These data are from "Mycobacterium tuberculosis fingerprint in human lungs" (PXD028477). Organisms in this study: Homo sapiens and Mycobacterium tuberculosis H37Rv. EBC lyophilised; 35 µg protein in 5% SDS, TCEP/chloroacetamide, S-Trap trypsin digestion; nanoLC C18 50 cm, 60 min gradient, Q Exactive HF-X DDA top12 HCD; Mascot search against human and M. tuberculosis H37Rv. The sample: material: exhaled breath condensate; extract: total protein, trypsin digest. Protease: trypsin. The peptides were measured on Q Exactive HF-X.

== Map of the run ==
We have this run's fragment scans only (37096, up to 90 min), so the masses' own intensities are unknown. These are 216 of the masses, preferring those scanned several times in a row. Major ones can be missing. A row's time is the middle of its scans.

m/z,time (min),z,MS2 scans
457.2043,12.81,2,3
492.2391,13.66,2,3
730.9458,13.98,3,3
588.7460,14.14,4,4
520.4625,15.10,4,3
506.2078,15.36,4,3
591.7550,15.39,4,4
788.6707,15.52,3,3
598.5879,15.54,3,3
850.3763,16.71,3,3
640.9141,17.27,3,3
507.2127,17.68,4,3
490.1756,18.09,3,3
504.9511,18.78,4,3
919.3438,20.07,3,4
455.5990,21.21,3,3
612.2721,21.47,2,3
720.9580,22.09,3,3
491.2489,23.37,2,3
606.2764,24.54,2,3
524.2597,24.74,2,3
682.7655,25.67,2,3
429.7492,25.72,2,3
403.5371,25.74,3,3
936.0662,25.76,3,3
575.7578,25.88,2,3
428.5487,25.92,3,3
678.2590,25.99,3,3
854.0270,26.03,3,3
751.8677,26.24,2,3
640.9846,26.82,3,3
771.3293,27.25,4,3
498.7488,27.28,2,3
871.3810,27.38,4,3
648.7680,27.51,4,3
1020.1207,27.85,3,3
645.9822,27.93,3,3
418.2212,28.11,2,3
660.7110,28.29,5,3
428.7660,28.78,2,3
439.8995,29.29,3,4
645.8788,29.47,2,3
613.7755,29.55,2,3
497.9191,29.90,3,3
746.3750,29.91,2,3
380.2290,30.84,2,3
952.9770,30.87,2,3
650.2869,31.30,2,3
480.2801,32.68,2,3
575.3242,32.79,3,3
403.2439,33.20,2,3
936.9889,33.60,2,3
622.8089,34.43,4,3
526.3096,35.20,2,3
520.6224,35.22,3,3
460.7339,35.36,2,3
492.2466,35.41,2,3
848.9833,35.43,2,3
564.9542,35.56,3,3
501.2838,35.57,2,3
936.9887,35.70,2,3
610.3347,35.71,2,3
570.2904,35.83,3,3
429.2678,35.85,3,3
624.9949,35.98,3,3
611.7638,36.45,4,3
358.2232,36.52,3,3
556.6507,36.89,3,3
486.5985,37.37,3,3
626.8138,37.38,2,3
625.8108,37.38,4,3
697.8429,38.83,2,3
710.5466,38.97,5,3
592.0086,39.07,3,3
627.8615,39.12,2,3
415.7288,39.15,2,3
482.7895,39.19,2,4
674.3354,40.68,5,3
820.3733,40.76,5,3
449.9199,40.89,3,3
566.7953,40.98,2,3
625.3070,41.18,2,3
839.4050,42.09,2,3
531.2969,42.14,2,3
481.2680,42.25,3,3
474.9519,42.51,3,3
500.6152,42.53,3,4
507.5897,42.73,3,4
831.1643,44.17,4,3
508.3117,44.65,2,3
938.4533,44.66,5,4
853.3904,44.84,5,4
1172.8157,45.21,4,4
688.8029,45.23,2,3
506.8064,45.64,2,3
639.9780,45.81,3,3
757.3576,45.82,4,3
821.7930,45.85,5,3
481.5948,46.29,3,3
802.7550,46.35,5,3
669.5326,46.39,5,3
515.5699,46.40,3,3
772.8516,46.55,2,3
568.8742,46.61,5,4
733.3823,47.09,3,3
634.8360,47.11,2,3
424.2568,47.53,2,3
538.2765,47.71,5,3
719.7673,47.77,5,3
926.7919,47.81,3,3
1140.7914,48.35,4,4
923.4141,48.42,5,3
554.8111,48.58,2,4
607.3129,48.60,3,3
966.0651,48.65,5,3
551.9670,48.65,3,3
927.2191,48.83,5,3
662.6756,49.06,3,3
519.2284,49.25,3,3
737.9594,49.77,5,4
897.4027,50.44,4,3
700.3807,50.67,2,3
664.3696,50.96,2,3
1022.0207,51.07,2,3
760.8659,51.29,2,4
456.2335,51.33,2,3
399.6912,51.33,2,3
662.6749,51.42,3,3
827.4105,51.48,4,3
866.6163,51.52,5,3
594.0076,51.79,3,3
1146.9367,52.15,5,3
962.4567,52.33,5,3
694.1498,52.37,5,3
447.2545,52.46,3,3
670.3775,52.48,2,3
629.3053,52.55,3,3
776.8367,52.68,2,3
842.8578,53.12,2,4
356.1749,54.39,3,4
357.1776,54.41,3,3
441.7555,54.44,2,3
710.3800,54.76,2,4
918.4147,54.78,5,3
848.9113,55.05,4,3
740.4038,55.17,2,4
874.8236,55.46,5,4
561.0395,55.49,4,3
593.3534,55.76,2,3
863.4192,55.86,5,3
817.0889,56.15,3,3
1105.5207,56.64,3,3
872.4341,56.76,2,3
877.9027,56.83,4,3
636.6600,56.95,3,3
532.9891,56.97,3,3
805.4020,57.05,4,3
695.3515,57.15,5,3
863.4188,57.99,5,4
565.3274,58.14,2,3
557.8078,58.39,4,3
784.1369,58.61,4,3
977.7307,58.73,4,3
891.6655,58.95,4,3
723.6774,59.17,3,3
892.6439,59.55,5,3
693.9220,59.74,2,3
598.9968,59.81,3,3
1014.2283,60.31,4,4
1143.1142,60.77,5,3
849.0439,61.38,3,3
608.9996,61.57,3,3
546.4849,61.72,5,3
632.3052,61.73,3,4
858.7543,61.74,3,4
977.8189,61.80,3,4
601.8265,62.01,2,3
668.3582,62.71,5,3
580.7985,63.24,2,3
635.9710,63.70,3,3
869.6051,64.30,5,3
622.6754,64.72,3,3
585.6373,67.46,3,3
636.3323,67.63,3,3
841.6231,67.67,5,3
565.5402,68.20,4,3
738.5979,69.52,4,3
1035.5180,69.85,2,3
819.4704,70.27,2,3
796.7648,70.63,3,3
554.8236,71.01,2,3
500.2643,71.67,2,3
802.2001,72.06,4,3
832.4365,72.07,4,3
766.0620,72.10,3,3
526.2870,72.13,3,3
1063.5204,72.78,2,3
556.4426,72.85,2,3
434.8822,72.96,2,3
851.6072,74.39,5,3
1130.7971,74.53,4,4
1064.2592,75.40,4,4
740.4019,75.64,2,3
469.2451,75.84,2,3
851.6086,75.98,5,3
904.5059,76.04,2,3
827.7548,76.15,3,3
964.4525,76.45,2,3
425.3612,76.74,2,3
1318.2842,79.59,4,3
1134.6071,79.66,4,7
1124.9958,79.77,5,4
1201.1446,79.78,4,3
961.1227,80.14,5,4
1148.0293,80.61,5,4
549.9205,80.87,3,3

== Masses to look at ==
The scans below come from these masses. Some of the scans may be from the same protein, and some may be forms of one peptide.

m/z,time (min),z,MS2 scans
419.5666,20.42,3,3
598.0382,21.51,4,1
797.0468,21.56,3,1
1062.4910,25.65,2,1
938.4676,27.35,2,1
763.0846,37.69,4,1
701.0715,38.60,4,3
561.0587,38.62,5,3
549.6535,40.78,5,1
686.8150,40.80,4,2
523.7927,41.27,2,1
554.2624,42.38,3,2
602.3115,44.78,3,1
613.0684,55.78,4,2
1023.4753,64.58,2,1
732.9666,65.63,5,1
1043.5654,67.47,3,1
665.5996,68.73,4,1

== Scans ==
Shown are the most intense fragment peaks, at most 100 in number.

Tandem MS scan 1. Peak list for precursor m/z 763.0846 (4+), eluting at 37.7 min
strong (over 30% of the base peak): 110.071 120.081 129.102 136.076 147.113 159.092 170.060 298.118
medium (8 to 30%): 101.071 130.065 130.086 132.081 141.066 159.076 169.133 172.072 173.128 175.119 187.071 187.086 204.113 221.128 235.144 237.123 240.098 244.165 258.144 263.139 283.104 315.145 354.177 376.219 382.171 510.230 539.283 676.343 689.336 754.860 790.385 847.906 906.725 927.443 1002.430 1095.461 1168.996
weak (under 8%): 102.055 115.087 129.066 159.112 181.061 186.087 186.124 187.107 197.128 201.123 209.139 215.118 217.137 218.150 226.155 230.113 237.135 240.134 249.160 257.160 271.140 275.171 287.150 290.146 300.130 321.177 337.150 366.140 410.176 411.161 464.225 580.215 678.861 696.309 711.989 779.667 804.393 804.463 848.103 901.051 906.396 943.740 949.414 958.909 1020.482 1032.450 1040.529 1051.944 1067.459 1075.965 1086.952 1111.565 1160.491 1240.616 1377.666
Proposed sequence: WQQGNVFSC(+305.07)SVMHEALHNHYTQK
How sure: 0.90
Protein: Immunoglobulin gamma-1 heavy chain (P0DOX5) (or a close relative)
What each peak is: y1 147.113, y2 275.171, y3 376.219, y4 539.283, y5 676.343, y6 790.385, y7 927.443, y7++ 464.225, y8 1040.529, y9 1111.565, y10 1240.616, y11 1377.666, y11++ 689.336, y12++ 754.860, y13++ 804.393, y14++ 847.906, y15++ 1051.944, y16++ 1095.461, y17++ 1168.996, y17+++ 779.667, b2 315.145, y1-H2O 129.102, y1-NH3 130.086, y2-H2O 257.160, y2-NH3 258.144, y16-NH3++ 1086.952, y17-NH3++ 1160.491, b2-NH3 298.118, b6-NH3 696.309, a2 287.150, int(SV-CO) 159.112, int(GN) 172.072, int(QG) 186.087, int(SV) 187.107, int(TQ) 230.113, int(GNV) 271.140, int(QGN) 300.130, imm Q 101.071, imm E 102.055, imm H 110.071, imm F 120.081, imm Y 136.076, imm W 159.092

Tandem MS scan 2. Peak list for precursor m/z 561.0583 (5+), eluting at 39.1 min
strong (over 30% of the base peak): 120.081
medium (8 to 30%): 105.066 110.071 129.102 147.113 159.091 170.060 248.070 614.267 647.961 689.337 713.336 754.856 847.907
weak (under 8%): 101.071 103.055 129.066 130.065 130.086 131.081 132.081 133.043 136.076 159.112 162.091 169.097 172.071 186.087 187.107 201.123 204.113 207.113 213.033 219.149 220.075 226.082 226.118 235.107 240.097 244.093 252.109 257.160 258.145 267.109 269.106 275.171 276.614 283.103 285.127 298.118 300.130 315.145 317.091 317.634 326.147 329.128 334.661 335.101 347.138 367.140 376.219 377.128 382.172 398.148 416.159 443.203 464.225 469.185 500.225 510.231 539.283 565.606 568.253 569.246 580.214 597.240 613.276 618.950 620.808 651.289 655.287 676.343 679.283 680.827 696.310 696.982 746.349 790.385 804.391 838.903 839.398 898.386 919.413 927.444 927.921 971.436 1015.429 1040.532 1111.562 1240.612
Against scan 1, the neutral mass is about 248.05 Da lighter. The peaks in common include scan 1's y7++, y8, y9, y10, y11++, y12++, y13++ and y14++. Moved by the same mass, divided by the ion's charge: scan 1's y15++ to 927.921, y16++ to 971.436, y17+++ to 696.982.
Proposed sequence: WQQGNVFSC(+57.02)SVMHEALHNHYTQK
How sure: 0.99
Protein: Immunoglobulin gamma-1 heavy chain (P0DOX5) (or a close relative)
What each peak is: y1 147.113, y2 275.171, y3 376.219, y4 539.283, y5 676.343, y5+++ 226.118, y6 790.385, y7 927.444, y7++ 464.225, y8 1040.532, y9 1111.562, y10 1240.612, y10++ 620.808, y11++ 689.337, y12++ 754.856, y13++ 804.391, y14++ 847.907, y14+++ 565.606, y15++ 927.921, y15+++ 618.950, y16++ 971.436, y16+++ 647.961, y17+++ 696.982, b2 315.145, b3 443.203, b4 500.225, b5 614.267, b6 713.336, y1-H2O 129.102, y1-NH3 130.086, y2-H2O 257.160, y2-NH3 258.145, y11-NH3++ 680.827, y12-NH3++ 746.349, y14-H2O++ 838.903, y14-NH3++ 839.398, y15-NH3++ 919.413, b2-NH3 298.118, b5-NH3 597.240, b6-NH3 696.310, int(SV-CO) 159.112, int(SV-H2O) 169.097, int(GN) 172.071, int(QG) 186.087, int(SV) 187.107, int(FS-CO) 207.113, int(SC(+57.02)-CO) 220.075, int(FS) 235.107, int(SC(+57.02)) 248.070, int(HN) 252.109, int(HE) 267.109, int(MH) 269.106, int(QGN) 300.130, int(SC(+57.02)S-H2O) 317.091, int(C(+57.02)SV-H2O) 329.128, int(SC(+57.02)S) 335.101, int(C(+57.02)SV) 347.138, int(MHE) 398.148, int(MHEA) 469.185, imm Q 101.071, imm H 110.071, imm F 120.081, imm C(cam) 133.043, imm Y 136.076, imm W 159.091

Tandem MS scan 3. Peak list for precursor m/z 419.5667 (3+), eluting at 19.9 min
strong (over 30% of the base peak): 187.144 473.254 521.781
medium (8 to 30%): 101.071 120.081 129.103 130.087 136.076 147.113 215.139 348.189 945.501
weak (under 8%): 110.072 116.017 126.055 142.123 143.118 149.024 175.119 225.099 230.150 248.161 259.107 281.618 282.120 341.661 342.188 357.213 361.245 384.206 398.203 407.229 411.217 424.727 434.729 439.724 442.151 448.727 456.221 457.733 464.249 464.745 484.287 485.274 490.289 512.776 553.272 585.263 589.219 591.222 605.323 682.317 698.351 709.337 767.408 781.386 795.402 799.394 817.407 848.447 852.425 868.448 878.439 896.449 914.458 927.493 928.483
Proposed sequence: TLPPSRDELTK
How sure: 0.99
Protein: Immunoglobulin gamma-1 heavy chain (P0DOX5) (or a close relative)
What each peak is: y1 147.113, y2 248.161, y3 361.245, y4 490.289, y7 848.447, y7++ 424.727, y8 945.501, y8++ 473.254, y9++ 521.781, y9+++ 348.189, b2 215.139, b7 767.408, b7++ 384.206, b8 896.449, b8++ 448.727, y1-H2O 129.103, y1-NH3 130.087, y2-H2O 230.150, y8-H2O 927.493, y8-NH3 928.483, y8-H2O++ 464.249, y8-NH3++ 464.745, y9-H2O++ 512.776, b8-H2O 878.439, b8-H2O++ 439.724, a2 187.144, a8 868.448, int(PSRD) 456.221, int(PPSRD) 553.272, int(PSRDE) 585.263, int(PPSRDE) 682.317, int(PSRDEL) 698.351

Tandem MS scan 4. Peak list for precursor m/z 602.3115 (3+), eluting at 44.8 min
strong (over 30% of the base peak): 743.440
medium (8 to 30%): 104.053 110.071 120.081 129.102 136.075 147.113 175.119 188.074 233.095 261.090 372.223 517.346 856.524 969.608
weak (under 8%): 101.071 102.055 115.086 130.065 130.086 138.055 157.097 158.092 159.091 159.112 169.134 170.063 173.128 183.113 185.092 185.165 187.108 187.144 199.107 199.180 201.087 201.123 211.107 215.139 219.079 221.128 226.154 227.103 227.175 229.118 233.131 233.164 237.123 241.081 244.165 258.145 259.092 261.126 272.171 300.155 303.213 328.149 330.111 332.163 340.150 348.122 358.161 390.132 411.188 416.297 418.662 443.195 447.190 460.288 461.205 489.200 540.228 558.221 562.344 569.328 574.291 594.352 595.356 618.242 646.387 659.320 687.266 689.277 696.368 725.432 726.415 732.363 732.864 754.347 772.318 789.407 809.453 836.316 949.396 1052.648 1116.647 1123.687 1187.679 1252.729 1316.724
Proposed sequence: MEEVEAM(+15.99)LLPETLKR
How sure: 0.99
Protein: Alpha-1-antichymotrypsin (SERPINA3, P01011)
What each peak is: y1 175.119, y2 303.213, y3 416.297, y4 517.346, y5 646.387, y6 743.440, y6++ 372.223, y7 856.524, y8 969.608, y9 1116.647, y10 1187.679, y11 1316.724, b2 261.090, b3 390.132, b4 489.200, b5 618.242, b6 689.277, b7 836.316, b8 949.396, y1-NH3 158.092, y6-H2O 725.432, y6-NH3 726.415, y9-CH4SO 1052.648, y10-CH4SO 1123.687, y11-CH4SO 1252.729, b7-CH4SO 772.318, a2 233.095, a4 461.205, int(TL-CO) 187.144, int(PE-CO) 199.107, int(LL-CO) 199.180, int(EA) 201.087, int(EV-CO) 201.123, int(EV-H2O) 211.107, int(TL) 215.139, int(AM(+15.99)) 219.079, int(PE) 227.103, int(LL) 227.175, int(EV) 229.118, int(M(+15.99)L-CO) 233.131, int(EE-H2O) 241.081, int(EE) 259.092, int(M(+15.99)L) 261.126, int(VEA) 300.155, int(PET) 328.149, int(EAM(+15.99)-H2O) 330.111, int(AM(+15.99)L) 332.163, int(EEV-H2O) 340.150, int(EAM(+15.99)) 348.122, int(EEV) 358.161, int(VEAM(+15.99)) 447.190, int(PETLK) 569.328, imm E 102.055, imm M 104.053

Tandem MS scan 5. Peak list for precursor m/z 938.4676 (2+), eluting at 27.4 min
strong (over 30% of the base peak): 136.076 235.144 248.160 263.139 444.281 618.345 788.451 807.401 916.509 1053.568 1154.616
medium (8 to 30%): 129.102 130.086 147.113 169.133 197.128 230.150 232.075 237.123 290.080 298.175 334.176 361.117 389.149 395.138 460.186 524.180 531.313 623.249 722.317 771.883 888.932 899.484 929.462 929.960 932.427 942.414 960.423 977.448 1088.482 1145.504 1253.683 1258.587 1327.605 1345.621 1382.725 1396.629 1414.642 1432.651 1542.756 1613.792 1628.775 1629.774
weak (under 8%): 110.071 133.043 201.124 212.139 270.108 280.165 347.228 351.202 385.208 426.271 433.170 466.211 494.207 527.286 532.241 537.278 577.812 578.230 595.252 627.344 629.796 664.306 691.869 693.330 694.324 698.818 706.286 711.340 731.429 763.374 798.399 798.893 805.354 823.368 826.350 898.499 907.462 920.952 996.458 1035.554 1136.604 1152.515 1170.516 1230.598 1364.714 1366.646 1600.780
Proposed sequence: VYAC(+57.02)EVTHQGLSSPVTK
How sure: 0.99
Protein: Immunoglobulin kappa light chain (P0DOX7) (or a close relative)
What each peak is: y1 147.113, y2 248.160, y3 347.228, y4 444.281, y5 531.313, y6 618.345, y7 731.429, y8 788.451, y9 916.509, y10 1053.568, y10++ 527.286, y11 1154.616, y11++ 577.812, y12 1253.683, y12++ 627.344, y13 1382.725, y13++ 691.869, y14 1542.756, y14++ 771.883, y15 1613.792, y15++ 807.401, y16++ 888.932, b2 263.139, b3 334.176, b4 494.207, b5 623.249, b6 722.317, b7 823.368, b8 960.423, b9 1088.482, b10 1145.504, b11 1258.587, b11++ 629.796, b12 1345.621, b13 1432.651, b15 1628.775, y1-H2O 129.102, y1-NH3 130.086, y2-H2O 230.150, y4-H2O 426.271, y9-H2O 898.499, y9-NH3 899.484, y10-H2O 1035.554, y11-H2O 1136.604, y13-H2O 1364.714, y14-NH3++ 763.374, y15-H2O++ 798.399, y15-NH3++ 798.893, b7-H2O 805.354, b8-H2O 942.414, b12-H2O 1327.605, b12-H2O++ 664.306, b13-H2O 1414.642, a2 235.144, a4 466.211, a5 595.252, a6 694.324, a8 932.427, a11 1230.598, a15 1600.780, parent-H2O++ 929.462, parent-NH3++ 929.960, int(PV-CO) 169.133, int(PV) 197.128, int(VT) 201.124, int(AC(+57.02)) 232.075, int(PVT-H2O) 280.165, int(C(+57.02)E) 290.080, int(PVT) 298.175, int(AC(+57.02)E) 361.117, int(LSSP) 385.208, int(C(+57.02)EV) 389.149, int(YAC(+57.02)) 395.138, int(AC(+57.02)EV) 460.186, int(YAC(+57.02)E) 524.180, imm H 110.071, imm C(cam) 133.043, imm Y 136.076, b15 isotope 1629.774

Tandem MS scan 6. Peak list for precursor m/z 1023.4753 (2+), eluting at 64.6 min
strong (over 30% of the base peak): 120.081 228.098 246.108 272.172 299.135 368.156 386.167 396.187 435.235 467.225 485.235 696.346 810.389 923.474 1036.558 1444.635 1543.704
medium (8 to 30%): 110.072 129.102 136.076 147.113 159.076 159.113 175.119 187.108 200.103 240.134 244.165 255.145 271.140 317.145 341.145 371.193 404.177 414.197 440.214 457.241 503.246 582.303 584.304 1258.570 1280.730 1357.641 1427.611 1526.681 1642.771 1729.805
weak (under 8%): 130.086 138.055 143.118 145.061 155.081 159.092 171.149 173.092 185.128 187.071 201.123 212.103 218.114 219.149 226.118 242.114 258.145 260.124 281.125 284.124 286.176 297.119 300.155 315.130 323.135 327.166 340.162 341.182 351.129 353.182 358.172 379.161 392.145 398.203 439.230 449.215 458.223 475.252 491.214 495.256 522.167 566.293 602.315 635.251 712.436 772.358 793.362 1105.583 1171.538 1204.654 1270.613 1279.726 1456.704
Proposed sequence: SGTASVVC(+305.07)LLNNFYPR
How sure: 0.90
Protein: Immunoglobulin kappa light chain (P0DOX7) (or a close relative)
What each peak is: y1 175.119, y2 272.172, y3 435.235, y4 582.303, y5 696.346, y6 810.389, y7 923.474, y8 1036.558, y9 1444.635, y10 1543.704, y10++ 772.358, y11 1642.771, y12 1729.805, b2 145.061, b3 246.108, b4 317.145, b5 404.177, b6 503.246, b7 602.315, y2-NH3 255.145, y6-NH3 793.362, y9-NH3 1427.611, y10-NH3 1526.681, b3-H2O 228.098, b4-H2O 299.135, b5-H2O 386.167, b6-H2O 485.235, b7-H2O 584.304, a3 218.114, a6 475.252, int(TA-H2O) 155.081, int(GT) 159.076, int(SV-CO) 159.113, int(TA) 173.092, int(SV) 187.108, int(ASV-H2O) 240.134, int(TAS-H2O) 242.114, int(ASV) 258.145, int(TAS) 260.124, int(SVV) 286.176, int(C(+305.07)L) 522.167, int(C(+305.07)LL) 635.251, imm F 120.081, imm Y 136.076

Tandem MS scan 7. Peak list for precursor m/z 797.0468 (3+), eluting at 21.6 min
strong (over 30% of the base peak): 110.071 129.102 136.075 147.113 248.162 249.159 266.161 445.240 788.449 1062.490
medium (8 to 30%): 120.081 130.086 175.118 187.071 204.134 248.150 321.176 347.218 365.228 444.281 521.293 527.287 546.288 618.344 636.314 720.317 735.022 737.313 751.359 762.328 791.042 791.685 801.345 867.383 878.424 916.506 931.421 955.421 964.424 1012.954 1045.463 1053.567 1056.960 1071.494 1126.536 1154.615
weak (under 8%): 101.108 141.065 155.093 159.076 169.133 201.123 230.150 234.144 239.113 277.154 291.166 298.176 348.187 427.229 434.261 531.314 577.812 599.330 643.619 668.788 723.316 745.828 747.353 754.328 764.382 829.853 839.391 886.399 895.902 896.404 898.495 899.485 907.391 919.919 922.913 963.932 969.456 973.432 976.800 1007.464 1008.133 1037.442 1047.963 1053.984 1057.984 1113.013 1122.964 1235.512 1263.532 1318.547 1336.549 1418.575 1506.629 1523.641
Relative to scan 5, this peptide measures about 513.20 Da heavier. Shared peaks include that scan's y5, y6, y8, y9, y10, y10++, y11 and y11++. Shifted by that mass, divided by the ion's charge: scan 5's b6 to 1235.512 (b8 here), b7 to 1336.549 (b9 here), b11++ to 886.399 (b13++ here).
Proposed sequence: HKVYAC(+305.07)EVTHQGLSSPVTK
How sure: 0.85
Protein: Immunoglobulin kappa light chain (P0DOX7) (or a close relative)
What each peak is: y1 147.113, y2 248.162, y4 444.281, y5 531.314, y6 618.344, y8 788.449, y9 916.506, y10 1053.567, y10++ 527.287, y11 1154.615, y11++ 577.812, y14++ 895.902, y15++ 931.421, y16++ 1012.954, y17++ 1062.490, y18++ 1126.536, y18+++ 751.359, b2 266.161, b3 365.228, b5 599.330, b8 1235.512, b9 1336.549, b9++ 668.788, b10++ 737.313, b11++ 801.345, b12++ 829.853, b13++ 886.399, b15++ 973.432, b17++ 1071.494, y1-H2O 129.102, y1-NH3 130.086, y2-H2O 230.150, y9-H2O 898.495, y9-NH3 899.485, y15-NH3++ 922.913, y17-NH3++ 1053.984, b2-H2O 248.150, b3-H2O 347.218, b5-H2O++ 291.166, b9-H2O 1318.547, b15-H2O++ 964.424, b18-H2O++ 1113.013, parent-H2O+++ 791.042, int(VT) 201.123, int(TH) 239.113, int(PVT) 298.176, imm K 101.108, imm H 110.071, imm Y 136.075, y14++ isotope 896.404

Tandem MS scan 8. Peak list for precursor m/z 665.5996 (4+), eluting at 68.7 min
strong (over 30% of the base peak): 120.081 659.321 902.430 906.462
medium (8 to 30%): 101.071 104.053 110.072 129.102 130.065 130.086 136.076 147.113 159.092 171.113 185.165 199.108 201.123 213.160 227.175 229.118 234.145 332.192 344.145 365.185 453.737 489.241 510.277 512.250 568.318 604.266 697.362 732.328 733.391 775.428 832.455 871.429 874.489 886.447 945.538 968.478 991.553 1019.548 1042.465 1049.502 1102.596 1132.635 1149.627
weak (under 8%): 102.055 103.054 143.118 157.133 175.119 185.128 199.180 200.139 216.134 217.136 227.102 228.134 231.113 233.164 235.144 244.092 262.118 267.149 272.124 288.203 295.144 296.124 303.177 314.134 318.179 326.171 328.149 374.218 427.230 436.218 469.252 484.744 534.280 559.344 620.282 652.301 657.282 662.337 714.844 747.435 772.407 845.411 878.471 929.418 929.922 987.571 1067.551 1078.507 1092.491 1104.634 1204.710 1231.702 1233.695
Proposed sequence: FNRPFLMIIVPTDTQNIFFMSK
How sure: 0.99
Protein: Alpha-1-antichymotrypsin (SERPINA3, P01011)
What each peak is: y1 147.113, y2 234.145, y3 365.185, y4 512.250, y5 659.321, y6 772.407, y7 886.447, y12++ 714.844, b2 262.118, b5 662.337, b6 775.428, b7 906.462, b7++ 453.737, b8 1019.548, b8++ 510.277, b9 1132.635, b10 1231.702, y1-H2O 129.102, y1-NH3 130.086, y2-H2O 216.134, b15-H2O++ 878.471, a8 991.553, a9 1104.634, int(PTD-H2O) 296.124, int(PTD) 314.134, int(PTDTQN) 657.282, imm Q 101.071, imm M 104.053, imm F 120.081

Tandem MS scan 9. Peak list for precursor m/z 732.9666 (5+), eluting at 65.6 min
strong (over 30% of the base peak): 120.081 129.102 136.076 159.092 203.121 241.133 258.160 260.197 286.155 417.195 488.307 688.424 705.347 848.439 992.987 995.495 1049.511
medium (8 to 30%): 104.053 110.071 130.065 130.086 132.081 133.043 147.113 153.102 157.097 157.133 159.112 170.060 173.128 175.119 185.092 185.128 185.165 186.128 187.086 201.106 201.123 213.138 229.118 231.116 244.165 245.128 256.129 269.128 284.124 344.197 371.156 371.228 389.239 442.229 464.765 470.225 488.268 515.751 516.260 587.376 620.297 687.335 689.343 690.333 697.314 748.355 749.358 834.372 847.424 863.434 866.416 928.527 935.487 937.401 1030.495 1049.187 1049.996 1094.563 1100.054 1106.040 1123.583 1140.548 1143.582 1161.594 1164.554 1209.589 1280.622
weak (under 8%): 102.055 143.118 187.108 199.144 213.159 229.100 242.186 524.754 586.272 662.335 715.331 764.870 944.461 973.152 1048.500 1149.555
Proposed sequence: WVMVPMMSLHHLTIPYFRDEELSC(+57.02)TVVELK
How sure: 0.99
Protein: Alpha-1-antichymotrypsin (SERPINA3, P01011)
What each peak is: y1 147.113, y2 260.197, y3 389.239, y4 488.307, y5 587.376, y6 688.424, y8 935.487, y15++ 944.461, y16++ 992.987, y18++ 1100.054, y24+++ 973.152, y26+++ 1049.187, b2 286.155, b3 417.195, b4 516.260, y1-H2O 129.102, y1-NH3 130.086, y2-H2O 242.186, y3-H2O 371.228, a2 258.160, a4 488.268, int(SL-CO) 173.128, int(VV) 199.144, int(PM-CO) 201.106, int(SL) 201.123, int(VM-CO) 203.121, int(PM) 229.100, int(VE) 229.118, int(VM) 231.116, int(PMMSLH) 697.314, imm E 102.055, imm M 104.053, imm H 110.071, imm F 120.081, imm C(cam) 133.043, imm Y 136.076, imm W 159.092

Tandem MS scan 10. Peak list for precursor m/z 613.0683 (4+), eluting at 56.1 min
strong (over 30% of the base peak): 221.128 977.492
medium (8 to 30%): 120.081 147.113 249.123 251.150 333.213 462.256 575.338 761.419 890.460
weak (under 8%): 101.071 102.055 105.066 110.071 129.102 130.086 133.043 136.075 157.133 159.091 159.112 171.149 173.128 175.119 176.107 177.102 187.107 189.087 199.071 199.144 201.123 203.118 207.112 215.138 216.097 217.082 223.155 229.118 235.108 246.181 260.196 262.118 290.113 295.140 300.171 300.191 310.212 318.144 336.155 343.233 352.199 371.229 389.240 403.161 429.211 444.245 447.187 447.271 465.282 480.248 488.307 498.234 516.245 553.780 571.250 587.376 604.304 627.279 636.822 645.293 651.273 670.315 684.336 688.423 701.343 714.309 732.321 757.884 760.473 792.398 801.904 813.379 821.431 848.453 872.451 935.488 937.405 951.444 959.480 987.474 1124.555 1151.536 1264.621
Against scan 9, this peptide measures about 1211.55 Da lighter. Recurring here: that scan's y1, y2, y3, y4, y5, y6 and y8.
Proposed sequence: HLTIPYFRDEELSC(+57.02)TVVELK
How sure: 0.99
Protein: Alpha-1-antichymotrypsin (SERPINA3, P01011)
What each peak is: y1 147.113, y2 260.196, y3 389.240, y4 488.307, y5 587.376, y6 688.423, y7 848.453, y8 935.488, b2 251.150, b3 352.199, b4 465.282, b10++ 636.822, b11++ 701.343, b12++ 757.884, y1-H2O 129.102, y1-NH3 130.086, y3-H2O 371.229, b4-H2O 447.271, b13-H2O++ 792.398, a2 223.155, imm E 102.055, imm H 110.071, imm F 120.081, imm C(cam) 133.043, imm Y 136.075

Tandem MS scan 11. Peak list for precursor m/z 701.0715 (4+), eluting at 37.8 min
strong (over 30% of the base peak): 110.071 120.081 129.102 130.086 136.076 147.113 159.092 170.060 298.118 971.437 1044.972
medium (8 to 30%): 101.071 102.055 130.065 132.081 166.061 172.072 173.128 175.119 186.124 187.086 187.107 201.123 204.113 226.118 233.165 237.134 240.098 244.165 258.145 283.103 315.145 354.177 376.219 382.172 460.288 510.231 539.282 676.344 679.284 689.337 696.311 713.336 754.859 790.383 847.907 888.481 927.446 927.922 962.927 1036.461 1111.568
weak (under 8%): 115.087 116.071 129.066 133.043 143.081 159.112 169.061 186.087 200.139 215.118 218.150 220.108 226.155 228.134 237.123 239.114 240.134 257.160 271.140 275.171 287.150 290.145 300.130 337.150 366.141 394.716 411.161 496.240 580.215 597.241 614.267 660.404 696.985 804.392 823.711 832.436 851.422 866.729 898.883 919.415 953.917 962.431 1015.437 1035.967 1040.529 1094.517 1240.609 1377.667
The same neutral mass as scan 2, in a different charge state. The peaks in common include that scan's y10, y11++, y12++, y13++, y14++, y15++, y16++ and y17+++.
Proposed sequence: WQQGNVFSC(+57.02)SVMHEALHNHYTQK
How sure: 0.99
Protein: Immunoglobulin gamma-1 heavy chain (P0DOX5) (or a close relative)
What each peak is: y1 147.113, y2 275.171, y3 376.219, y4 539.282, y5 676.344, y5+++ 226.118, y6 790.383, y7 927.446, y8 1040.529, y9 1111.568, y10 1240.609, y11 1377.667, y11++ 689.337, y12++ 754.859, y13++ 804.392, y14++ 847.907, y15++ 927.922, y16++ 971.437, y17++ 1044.972, y17+++ 696.985, y18++ 1094.517, b2 315.145, b5 614.267, b6 713.336, y1-H2O 129.102, y1-NH3 130.086, y2-H2O 257.160, y2-NH3 258.145, y15-NH3++ 919.415, y16-H2O++ 962.431, y16-NH3++ 962.927, y17-H2O++ 1035.967, y17-NH3++ 1036.461, b2-NH3 298.118, b5-NH3 597.241, b6-NH3 696.311, a2 287.150, int(SV-CO) 159.112, int(GN) 172.072, int(QG) 186.087, int(SV) 187.107, int(GNV) 271.140, int(QGN) 300.130, imm Q 101.071, imm E 102.055, imm H 110.071, imm F 120.081, imm C(cam) 133.043, imm Y 136.076, imm W 159.092

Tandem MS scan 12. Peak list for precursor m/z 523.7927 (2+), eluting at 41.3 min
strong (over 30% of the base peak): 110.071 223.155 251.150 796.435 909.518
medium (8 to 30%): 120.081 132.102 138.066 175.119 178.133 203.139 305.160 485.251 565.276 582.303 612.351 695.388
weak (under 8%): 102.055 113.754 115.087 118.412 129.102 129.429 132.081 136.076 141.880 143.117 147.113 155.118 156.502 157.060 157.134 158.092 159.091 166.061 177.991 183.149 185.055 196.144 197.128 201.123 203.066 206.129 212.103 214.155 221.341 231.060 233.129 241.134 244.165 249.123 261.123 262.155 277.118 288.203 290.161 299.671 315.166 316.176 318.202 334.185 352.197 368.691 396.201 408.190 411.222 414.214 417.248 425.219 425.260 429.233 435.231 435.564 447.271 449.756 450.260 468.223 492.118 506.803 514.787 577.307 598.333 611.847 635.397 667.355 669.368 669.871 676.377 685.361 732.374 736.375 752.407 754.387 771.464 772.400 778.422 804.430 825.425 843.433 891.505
Proposed sequence: HLTIPYFR
How sure: 0.99
Protein: Alpha-1-antichymotrypsin (SERPINA3, P01011)
What each peak is: y1 175.119, y3 485.251, y4 582.303, y5 695.388, y6 796.435, y7 909.518, b2 251.150, b3 352.197, y1-NH3 158.092, y2-NH3 305.160, y3-NH3 468.223, y4-NH3 565.276, y6-H2O 778.422, y7-H2O 891.505, b3-H2O 334.185, b4-H2O 447.271, a2 223.155, parent-H2O++ 514.787, int(PY-CO) 233.129, int(PY) 261.123, int(PYF) 408.190, imm H 110.071, imm F 120.081, imm Y 136.076

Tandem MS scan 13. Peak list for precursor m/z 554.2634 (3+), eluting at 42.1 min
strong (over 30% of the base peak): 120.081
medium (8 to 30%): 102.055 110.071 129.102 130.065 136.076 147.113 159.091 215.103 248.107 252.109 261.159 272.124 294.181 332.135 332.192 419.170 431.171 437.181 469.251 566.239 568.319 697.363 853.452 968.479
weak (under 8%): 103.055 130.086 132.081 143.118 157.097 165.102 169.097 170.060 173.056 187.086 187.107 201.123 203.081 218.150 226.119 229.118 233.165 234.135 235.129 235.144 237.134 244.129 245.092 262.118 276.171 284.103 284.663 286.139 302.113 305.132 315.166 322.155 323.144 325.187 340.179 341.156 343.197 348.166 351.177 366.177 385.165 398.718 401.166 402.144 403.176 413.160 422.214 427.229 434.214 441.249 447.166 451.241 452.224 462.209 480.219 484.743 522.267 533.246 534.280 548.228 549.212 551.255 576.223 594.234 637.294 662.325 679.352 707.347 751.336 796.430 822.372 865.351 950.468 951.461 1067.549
Proposed sequence: FN(-17.03)WYVDGVEVHNAK
How sure: 0.70
Protein: Immunoglobulin gamma-1 heavy chain (P0DOX5) (or a close relative), if the peptide is right
What each peak is: y1 147.113, y2 218.150, y3 332.192, y4 469.251, y4++ 235.129, y5 568.319, y5++ 284.663, y6 697.363, y7 796.430, y7++ 398.718, y8 853.452, y8++ 427.229, y9 968.479, y9++ 484.743, y10 1067.549, y10++ 534.280, b2 245.092, b3 431.171, b4 594.234, b7 865.351, y1-H2O 129.102, y1-NH3 130.086, y2-NH3 201.123, y3-NH3 315.166, y4-H2O 451.241, y4-NH3 452.224, y6-H2O 679.352, y6-H2O++ 340.179, y9-H2O 950.468, y9-NH3 951.461, b3-H2O 413.160, b4-H2O 576.223, a3 403.176, a4 566.239, int(GV) 157.097, int(DG) 173.056, int(VD-CO) 187.107, int(VD) 215.103, int(VE) 229.118, int(VH) 237.134, int(HN) 252.109, int(VDG) 272.124, int(N(-17.03)W) 284.103, int(GVE) 286.139, int(HNA) 323.144, int(EVH-H2O) 348.166, int(VHN) 351.177, int(EVH) 366.177, int(DGVE) 401.166, int(VHNA) 422.214, int(N(-17.03)WY) 447.166, int(EVHN) 480.219, imm E 102.055, imm H 110.071, imm F 120.081, imm Y 136.076, imm W 159.091

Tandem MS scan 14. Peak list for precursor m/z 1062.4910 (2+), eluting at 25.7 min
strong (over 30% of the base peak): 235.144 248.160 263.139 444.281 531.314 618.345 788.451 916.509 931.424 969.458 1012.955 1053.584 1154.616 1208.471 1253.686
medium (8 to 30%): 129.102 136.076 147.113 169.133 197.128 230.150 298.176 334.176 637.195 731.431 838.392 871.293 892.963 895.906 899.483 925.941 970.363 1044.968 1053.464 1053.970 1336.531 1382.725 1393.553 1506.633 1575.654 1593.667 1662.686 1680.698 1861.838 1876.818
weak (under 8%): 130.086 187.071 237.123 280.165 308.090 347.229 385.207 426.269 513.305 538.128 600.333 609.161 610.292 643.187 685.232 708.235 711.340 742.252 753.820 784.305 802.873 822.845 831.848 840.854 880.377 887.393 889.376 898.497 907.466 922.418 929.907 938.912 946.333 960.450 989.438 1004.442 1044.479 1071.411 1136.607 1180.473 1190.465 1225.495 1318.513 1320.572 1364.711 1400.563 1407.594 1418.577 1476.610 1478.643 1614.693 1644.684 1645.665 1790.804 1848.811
Compared with scan 5, this peptide measures about 248.05 Da heavier. The peaks in common include scan 5's y5, y6, y7, y8, y9, y11, y12 and y13. Shifted by that mass: scan 5's b4 to 742.252, b5 to 871.293, b6 to 970.363, b7 to 1071.411, b8 to 1208.471.
Proposed sequence: VYAC(+305.07)EVTHQGLSSPVTK
How sure: 0.90
Protein: Immunoglobulin kappa light chain (P0DOX7) (or a close relative)
What each peak is: y1 147.113, y2 248.160, y3 347.229, y4 444.281, y5 531.314, y6 618.345, y7 731.431, y8 788.451, y9 916.509, y11 1154.616, y12 1253.686, y13 1382.725, y14 1790.804, y14++ 895.906, y15 1861.838, y15++ 931.424, y16++ 1012.955, b2 263.139, b3 334.176, b4 742.252, b5 871.293, b6 970.363, b7 1071.411, b8 1208.471, b9 1336.531, b10 1393.553, b11 1506.633, b11++ 753.820, b12 1593.667, b13 1680.698, b13++ 840.854, b14++ 889.376, b15 1876.818, b15++ 938.912, b16++ 989.438, y1-H2O 129.102, y1-NH3 130.086, y2-H2O 230.150, y4-H2O 426.269, y5-H2O 513.305, y6-H2O 600.333, y9-H2O 898.497, y9-NH3 899.483, y11-H2O 1136.607, y13-H2O 1364.711, y14-NH3++ 887.393, y15-H2O++ 922.418, y16-NH3++ 1004.442, b8-H2O 1190.465, b9-H2O 1318.513, b12-H2O 1575.654, b13-H2O 1662.686, b13-H2O++ 831.848, b14-H2O++ 880.377, b15-H2O++ 929.907, a2 235.144, a8 1180.473, a11 1478.643, parent-NH3++ 1053.970, int(PV-CO) 169.133, int(PV) 197.128, int(PVT-H2O) 280.165, int(PVT) 298.176, int(LSSP) 385.207, int(C(+305.07)E) 538.128, int(AC(+305.07)E) 609.161, int(C(+305.07)EV) 637.195, int(YAC(+305.07)) 643.187, int(AC(+305.07)EV) 708.235, imm Y 136.076

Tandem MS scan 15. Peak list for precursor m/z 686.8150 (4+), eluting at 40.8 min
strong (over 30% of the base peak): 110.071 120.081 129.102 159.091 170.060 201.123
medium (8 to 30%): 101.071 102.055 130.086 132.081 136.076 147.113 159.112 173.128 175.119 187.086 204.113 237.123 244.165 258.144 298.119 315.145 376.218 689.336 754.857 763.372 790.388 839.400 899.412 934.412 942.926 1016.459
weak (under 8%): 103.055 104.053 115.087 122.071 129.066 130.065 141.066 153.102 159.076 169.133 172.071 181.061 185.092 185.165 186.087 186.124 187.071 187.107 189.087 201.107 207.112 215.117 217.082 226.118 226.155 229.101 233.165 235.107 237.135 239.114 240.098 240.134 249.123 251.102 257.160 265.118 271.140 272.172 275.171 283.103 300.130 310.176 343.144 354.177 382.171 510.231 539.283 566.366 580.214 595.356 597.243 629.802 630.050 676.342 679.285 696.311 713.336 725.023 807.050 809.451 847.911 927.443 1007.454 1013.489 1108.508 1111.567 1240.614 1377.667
Against scan 2, this peptide measures about 57.02 Da lighter. Shared peaks include scan 2's y5+++, y6, y7, y9, y10, y11++, y12++ and y14++. Shifted by that mass, divided by the ion's charge: scan 2's y15++ to 899.412, y16++ to 942.926.
Proposed sequence: WQQGNVFSCSVMHEALHNHYTQK
How sure: 0.99
Protein: Immunoglobulin gamma-1 heavy chain (P0DOX5) (or a close relative)
What each peak is: y1 147.113, y2 275.171, y3 376.218, y4 539.283, y5 676.342, y5+++ 226.118, y6 790.388, y7 927.443, y9 1111.567, y10 1240.614, y11 1377.667, y11++ 689.336, y12++ 754.857, y14++ 847.911, y15++ 899.412, y16++ 942.926, y17++ 1016.459, b2 315.145, b6 713.336, y1-H2O 129.102, y1-NH3 130.086, y2-H2O 257.160, y2-NH3 258.144, y14-NH3++ 839.400, y16-NH3++ 934.412, y17-H2O++ 1007.454, b2-NH3 298.119, b5-NH3 597.243, b6-NH3 696.311, int(SV-CO) 159.112, int(GN) 172.071, int(QG) 186.087, int(SV) 187.107, int(FS-CO) 207.112, int(FS) 235.107, int(YT-CO) 237.123, int(YT) 265.118, int(GNV) 271.140, int(QGN) 300.130, imm Q 101.071, imm E 102.055, imm M 104.053, imm H 110.071, imm F 120.081, imm Y 136.076, imm W 159.091

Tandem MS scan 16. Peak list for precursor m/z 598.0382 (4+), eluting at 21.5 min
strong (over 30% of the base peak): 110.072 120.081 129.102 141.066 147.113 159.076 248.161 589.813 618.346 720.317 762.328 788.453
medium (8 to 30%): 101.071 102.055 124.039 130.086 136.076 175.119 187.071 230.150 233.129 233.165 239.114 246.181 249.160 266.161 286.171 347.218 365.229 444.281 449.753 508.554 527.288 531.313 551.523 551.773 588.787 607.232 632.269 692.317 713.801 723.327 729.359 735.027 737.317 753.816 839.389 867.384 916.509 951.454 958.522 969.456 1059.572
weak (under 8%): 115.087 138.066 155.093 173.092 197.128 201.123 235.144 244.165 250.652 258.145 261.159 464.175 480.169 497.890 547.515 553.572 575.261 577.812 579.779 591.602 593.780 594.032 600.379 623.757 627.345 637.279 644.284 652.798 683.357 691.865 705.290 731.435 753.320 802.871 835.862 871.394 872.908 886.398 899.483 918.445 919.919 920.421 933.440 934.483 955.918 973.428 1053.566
Same neutral mass as scan 7, at another charge and at about the same time. The peaks in common include that scan's y4, y5, y6, y8, y9, y10, y10++ and y11++.
Proposed sequence: HKVYAC(+305.07)EVTHQGLSSPVTK
How sure: 0.85
Protein: Immunoglobulin kappa light chain (P0DOX7) (or a close relative)
What each peak is: y1 147.113, y2 248.161, y4 444.281, y5 531.313, y6 618.346, y7 731.435, y8 788.453, y9 916.509, y10 1053.566, y10++ 527.288, y11++ 577.812, y12++ 627.345, y13++ 691.865, b2 266.161, b3 365.229, b10++ 737.317, b12+++ 553.572, b13++ 886.398, b15++ 973.428, y1-H2O 129.102, y1-NH3 130.086, y2-H2O 230.150, y9-NH3 899.483, y9-H2O++ 449.753, y13-NH3++ 683.357, b3-H2O 347.218, parent-NH3++++ 593.780, int(GLS) 258.145, imm Q 101.071, imm E 102.055, imm H 110.072, imm Y 136.076, parent-NH3++++ isotope 594.032

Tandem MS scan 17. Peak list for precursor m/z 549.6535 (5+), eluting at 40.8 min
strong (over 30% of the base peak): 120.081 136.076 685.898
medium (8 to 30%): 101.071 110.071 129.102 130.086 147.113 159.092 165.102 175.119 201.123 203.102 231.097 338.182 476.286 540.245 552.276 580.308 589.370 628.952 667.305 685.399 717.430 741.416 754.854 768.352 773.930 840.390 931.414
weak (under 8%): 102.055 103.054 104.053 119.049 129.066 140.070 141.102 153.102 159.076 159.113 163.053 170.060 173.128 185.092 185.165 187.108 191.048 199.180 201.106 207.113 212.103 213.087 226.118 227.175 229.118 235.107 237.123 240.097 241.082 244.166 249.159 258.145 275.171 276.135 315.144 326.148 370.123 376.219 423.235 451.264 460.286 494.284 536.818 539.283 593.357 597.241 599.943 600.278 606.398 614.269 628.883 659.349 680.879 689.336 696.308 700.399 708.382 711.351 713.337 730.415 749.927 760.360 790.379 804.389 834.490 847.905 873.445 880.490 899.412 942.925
The same neutral mass as scan 15, in a different charge state and at about the same time. Recurring here: that scan's y4, y5+++, y6, y11++, y12++, y14++, y15++ and y16++.
Proposed sequence: WQQGNVFSCSVMHEALHNHYTQK
How sure: 0.99
Protein: Immunoglobulin gamma-1 heavy chain (P0DOX5) (or a close relative)
What each peak is: y1 147.113, y2 275.171, y3 376.219, y4 539.283, y5+++ 226.118, y6 790.379, y11++ 689.336, y12++ 754.854, y13++ 804.389, y14++ 847.905, y15++ 899.412, y15+++ 599.943, y16++ 942.925, y16+++ 628.952, b2 315.144, b5 614.269, b6 713.337, y1-H2O 129.102, y1-NH3 130.086, y2-NH3 258.145, b5-NH3 597.241, b6-NH3 696.308, imm Q 101.071, imm E 102.055, imm M 104.053, imm H 110.071, imm F 120.081, imm Y 136.076, imm W 159.092, y15+++ isotope 600.278

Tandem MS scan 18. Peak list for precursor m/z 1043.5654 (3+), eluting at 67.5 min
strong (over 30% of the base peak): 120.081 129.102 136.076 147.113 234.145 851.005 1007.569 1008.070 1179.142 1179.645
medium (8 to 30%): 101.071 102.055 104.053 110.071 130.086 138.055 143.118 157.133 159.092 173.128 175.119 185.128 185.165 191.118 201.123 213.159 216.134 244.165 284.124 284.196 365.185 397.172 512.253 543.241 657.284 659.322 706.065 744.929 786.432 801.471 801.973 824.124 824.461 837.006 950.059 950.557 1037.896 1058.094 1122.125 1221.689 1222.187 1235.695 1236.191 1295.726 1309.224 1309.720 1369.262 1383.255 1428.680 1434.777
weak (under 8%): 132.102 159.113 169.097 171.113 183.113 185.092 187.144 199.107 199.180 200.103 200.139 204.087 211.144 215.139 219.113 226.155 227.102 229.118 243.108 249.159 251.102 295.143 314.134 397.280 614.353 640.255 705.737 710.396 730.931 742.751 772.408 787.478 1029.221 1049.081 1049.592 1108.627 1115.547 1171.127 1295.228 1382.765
Compared with scan 8, this peptide measures about 469.31 Da heavier. Shared peaks include scan 8's y1, y2, y3, y4, y5 and y6. Moved by the same mass, divided by the ion's charge: that scan's b8++ to 744.929 (b12++ here).
Proposed sequence: TIVRFNRPFLMIIVPTDTQNIFFMSK
How sure: 0.99
Protein: Alpha-1-antichymotrypsin (SERPINA3, P01011)
What each peak is: y1 147.113, y2 234.145, y3 365.185, y4 512.253, y5 659.322, y6 772.408, y9 1115.547, y12 1428.680, b2 215.139, b12++ 744.929, b13++ 801.471, b14++ 851.005, b16++ 950.059, b17++ 1007.569, b18++ 1058.094, b19++ 1122.125, b20++ 1179.142, b21++ 1235.695, b22++ 1309.224, b23++ 1382.765, y1-H2O 129.102, y1-NH3 130.086, y2-H2O 216.134, b10-NH3++ 614.353, b18-H2O++ 1049.081, a2 187.144, parent-NH3+++ 1037.896, int(PT-CO) 171.113, int(IV-CO) 185.165, int(PT) 199.107, int(IV) 213.159, int(QN) 243.108, int(FF) 295.143, int(PTD) 314.134, int(PTDTQ) 543.241, int(PTDTQN) 657.284, imm Q 101.071, imm M 104.053, imm F 120.081, b13++ isotope 801.973, b16++ isotope 950.557, b17++ isotope 1008.070, b18-H2O++ isotope 1049.592, b20++ isotope 1179.645, b21++ isotope 1236.191, b22++ isotope 1309.720, b23++ isotope 1383.255

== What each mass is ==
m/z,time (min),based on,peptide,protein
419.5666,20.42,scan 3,TLPPSRDELTK,Immunoglobulin gamma-1 heavy chain (P0DOX5) (or a close relative)
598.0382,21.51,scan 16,HKVYAC(+305.07)EVTHQGLSSPVTK,Immunoglobulin kappa light chain (P0DOX7) (or a close relative)
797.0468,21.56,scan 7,HKVYAC(+305.07)EVTHQGLSSPVTK,Immunoglobulin kappa light chain (P0DOX7) (or a close relative)
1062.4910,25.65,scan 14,VYAC(+305.07)EVTHQGLSSPVTK,Immunoglobulin kappa light chain (P0DOX7) (or a close relative)
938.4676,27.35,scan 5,VYAC(+57.02)EVTHQGLSSPVTK,Immunoglobulin kappa light chain (P0DOX7) (or a close relative)
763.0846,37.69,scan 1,WQQGNVFSC(+305.07)SVMHEALHNHYTQK,Immunoglobulin gamma-1 heavy chain (P0DOX5) (or a close relative)
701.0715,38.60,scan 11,WQQGNVFSC(+57.02)SVMHEALHNHYTQK,Immunoglobulin gamma-1 heavy chain (P0DOX5) (or a close relative)
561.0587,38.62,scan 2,WQQGNVFSC(+57.02)SVMHEALHNHYTQK,Immunoglobulin gamma-1 heavy chain (P0DOX5) (or a close relative)
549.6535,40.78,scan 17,WQQGNVFSCSVMHEALHNHYTQK,Immunoglobulin gamma-1 heavy chain (P0DOX5) (or a close relative)
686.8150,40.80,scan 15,WQQGNVFSCSVMHEALHNHYTQK,Immunoglobulin gamma-1 heavy chain (P0DOX5) (or a close relative)
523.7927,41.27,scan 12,HLTIPYFR,SERPINA3
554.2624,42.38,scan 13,FN(-17.03)WYVDGVEVHNAK (uncertain),"Immunoglobulin gamma-1 heavy chain (P0DOX5) (or a close relative), if the peptide is right"
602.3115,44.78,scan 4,MEEVEAM(+15.99)LLPETLKR,SERPINA3
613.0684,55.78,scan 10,HLTIPYFRDEELSC(+57.02)TVVELK,SERPINA3
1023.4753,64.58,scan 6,SGTASVVC(+305.07)LLNNFYPR,Immunoglobulin kappa light chain (P0DOX7) (or a close relative)
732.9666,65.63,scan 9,WVMVPMMSLHHLTIPYFRDEELSC(+57.02)TVVELK,SERPINA3
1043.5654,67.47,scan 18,TIVRFNRPFLMIIVPTDTQNIFFMSK,SERPINA3
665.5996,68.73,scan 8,FNRPFLMIIVPTDTQNIFFMSK,SERPINA3

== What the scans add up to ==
- Scans 1, 2, 3, 11, 15 and 17: 2 peptides of Immunoglobulin gamma-1 heavy chain (P0DOX5). These scans cover residues 352-362 and 419-441 of its 449 residues. Each could also come from a close relative. Scan 13 may belong here too.
- Scans 4, 8, 9, 10, 12 and 18: 6 peptides of Alpha-1-antichymotrypsin (SERPINA3, P01011). These scans cover residues 238-267, 284-298 and 391-416 of its 423 residues.
- Scans 5, 6, 7, 14 and 16: 3 peptides of Immunoglobulin kappa light chain (P0DOX7). These scans cover residues 127-142 and 189-207 of its 214 residues. Each could also come from a close relative.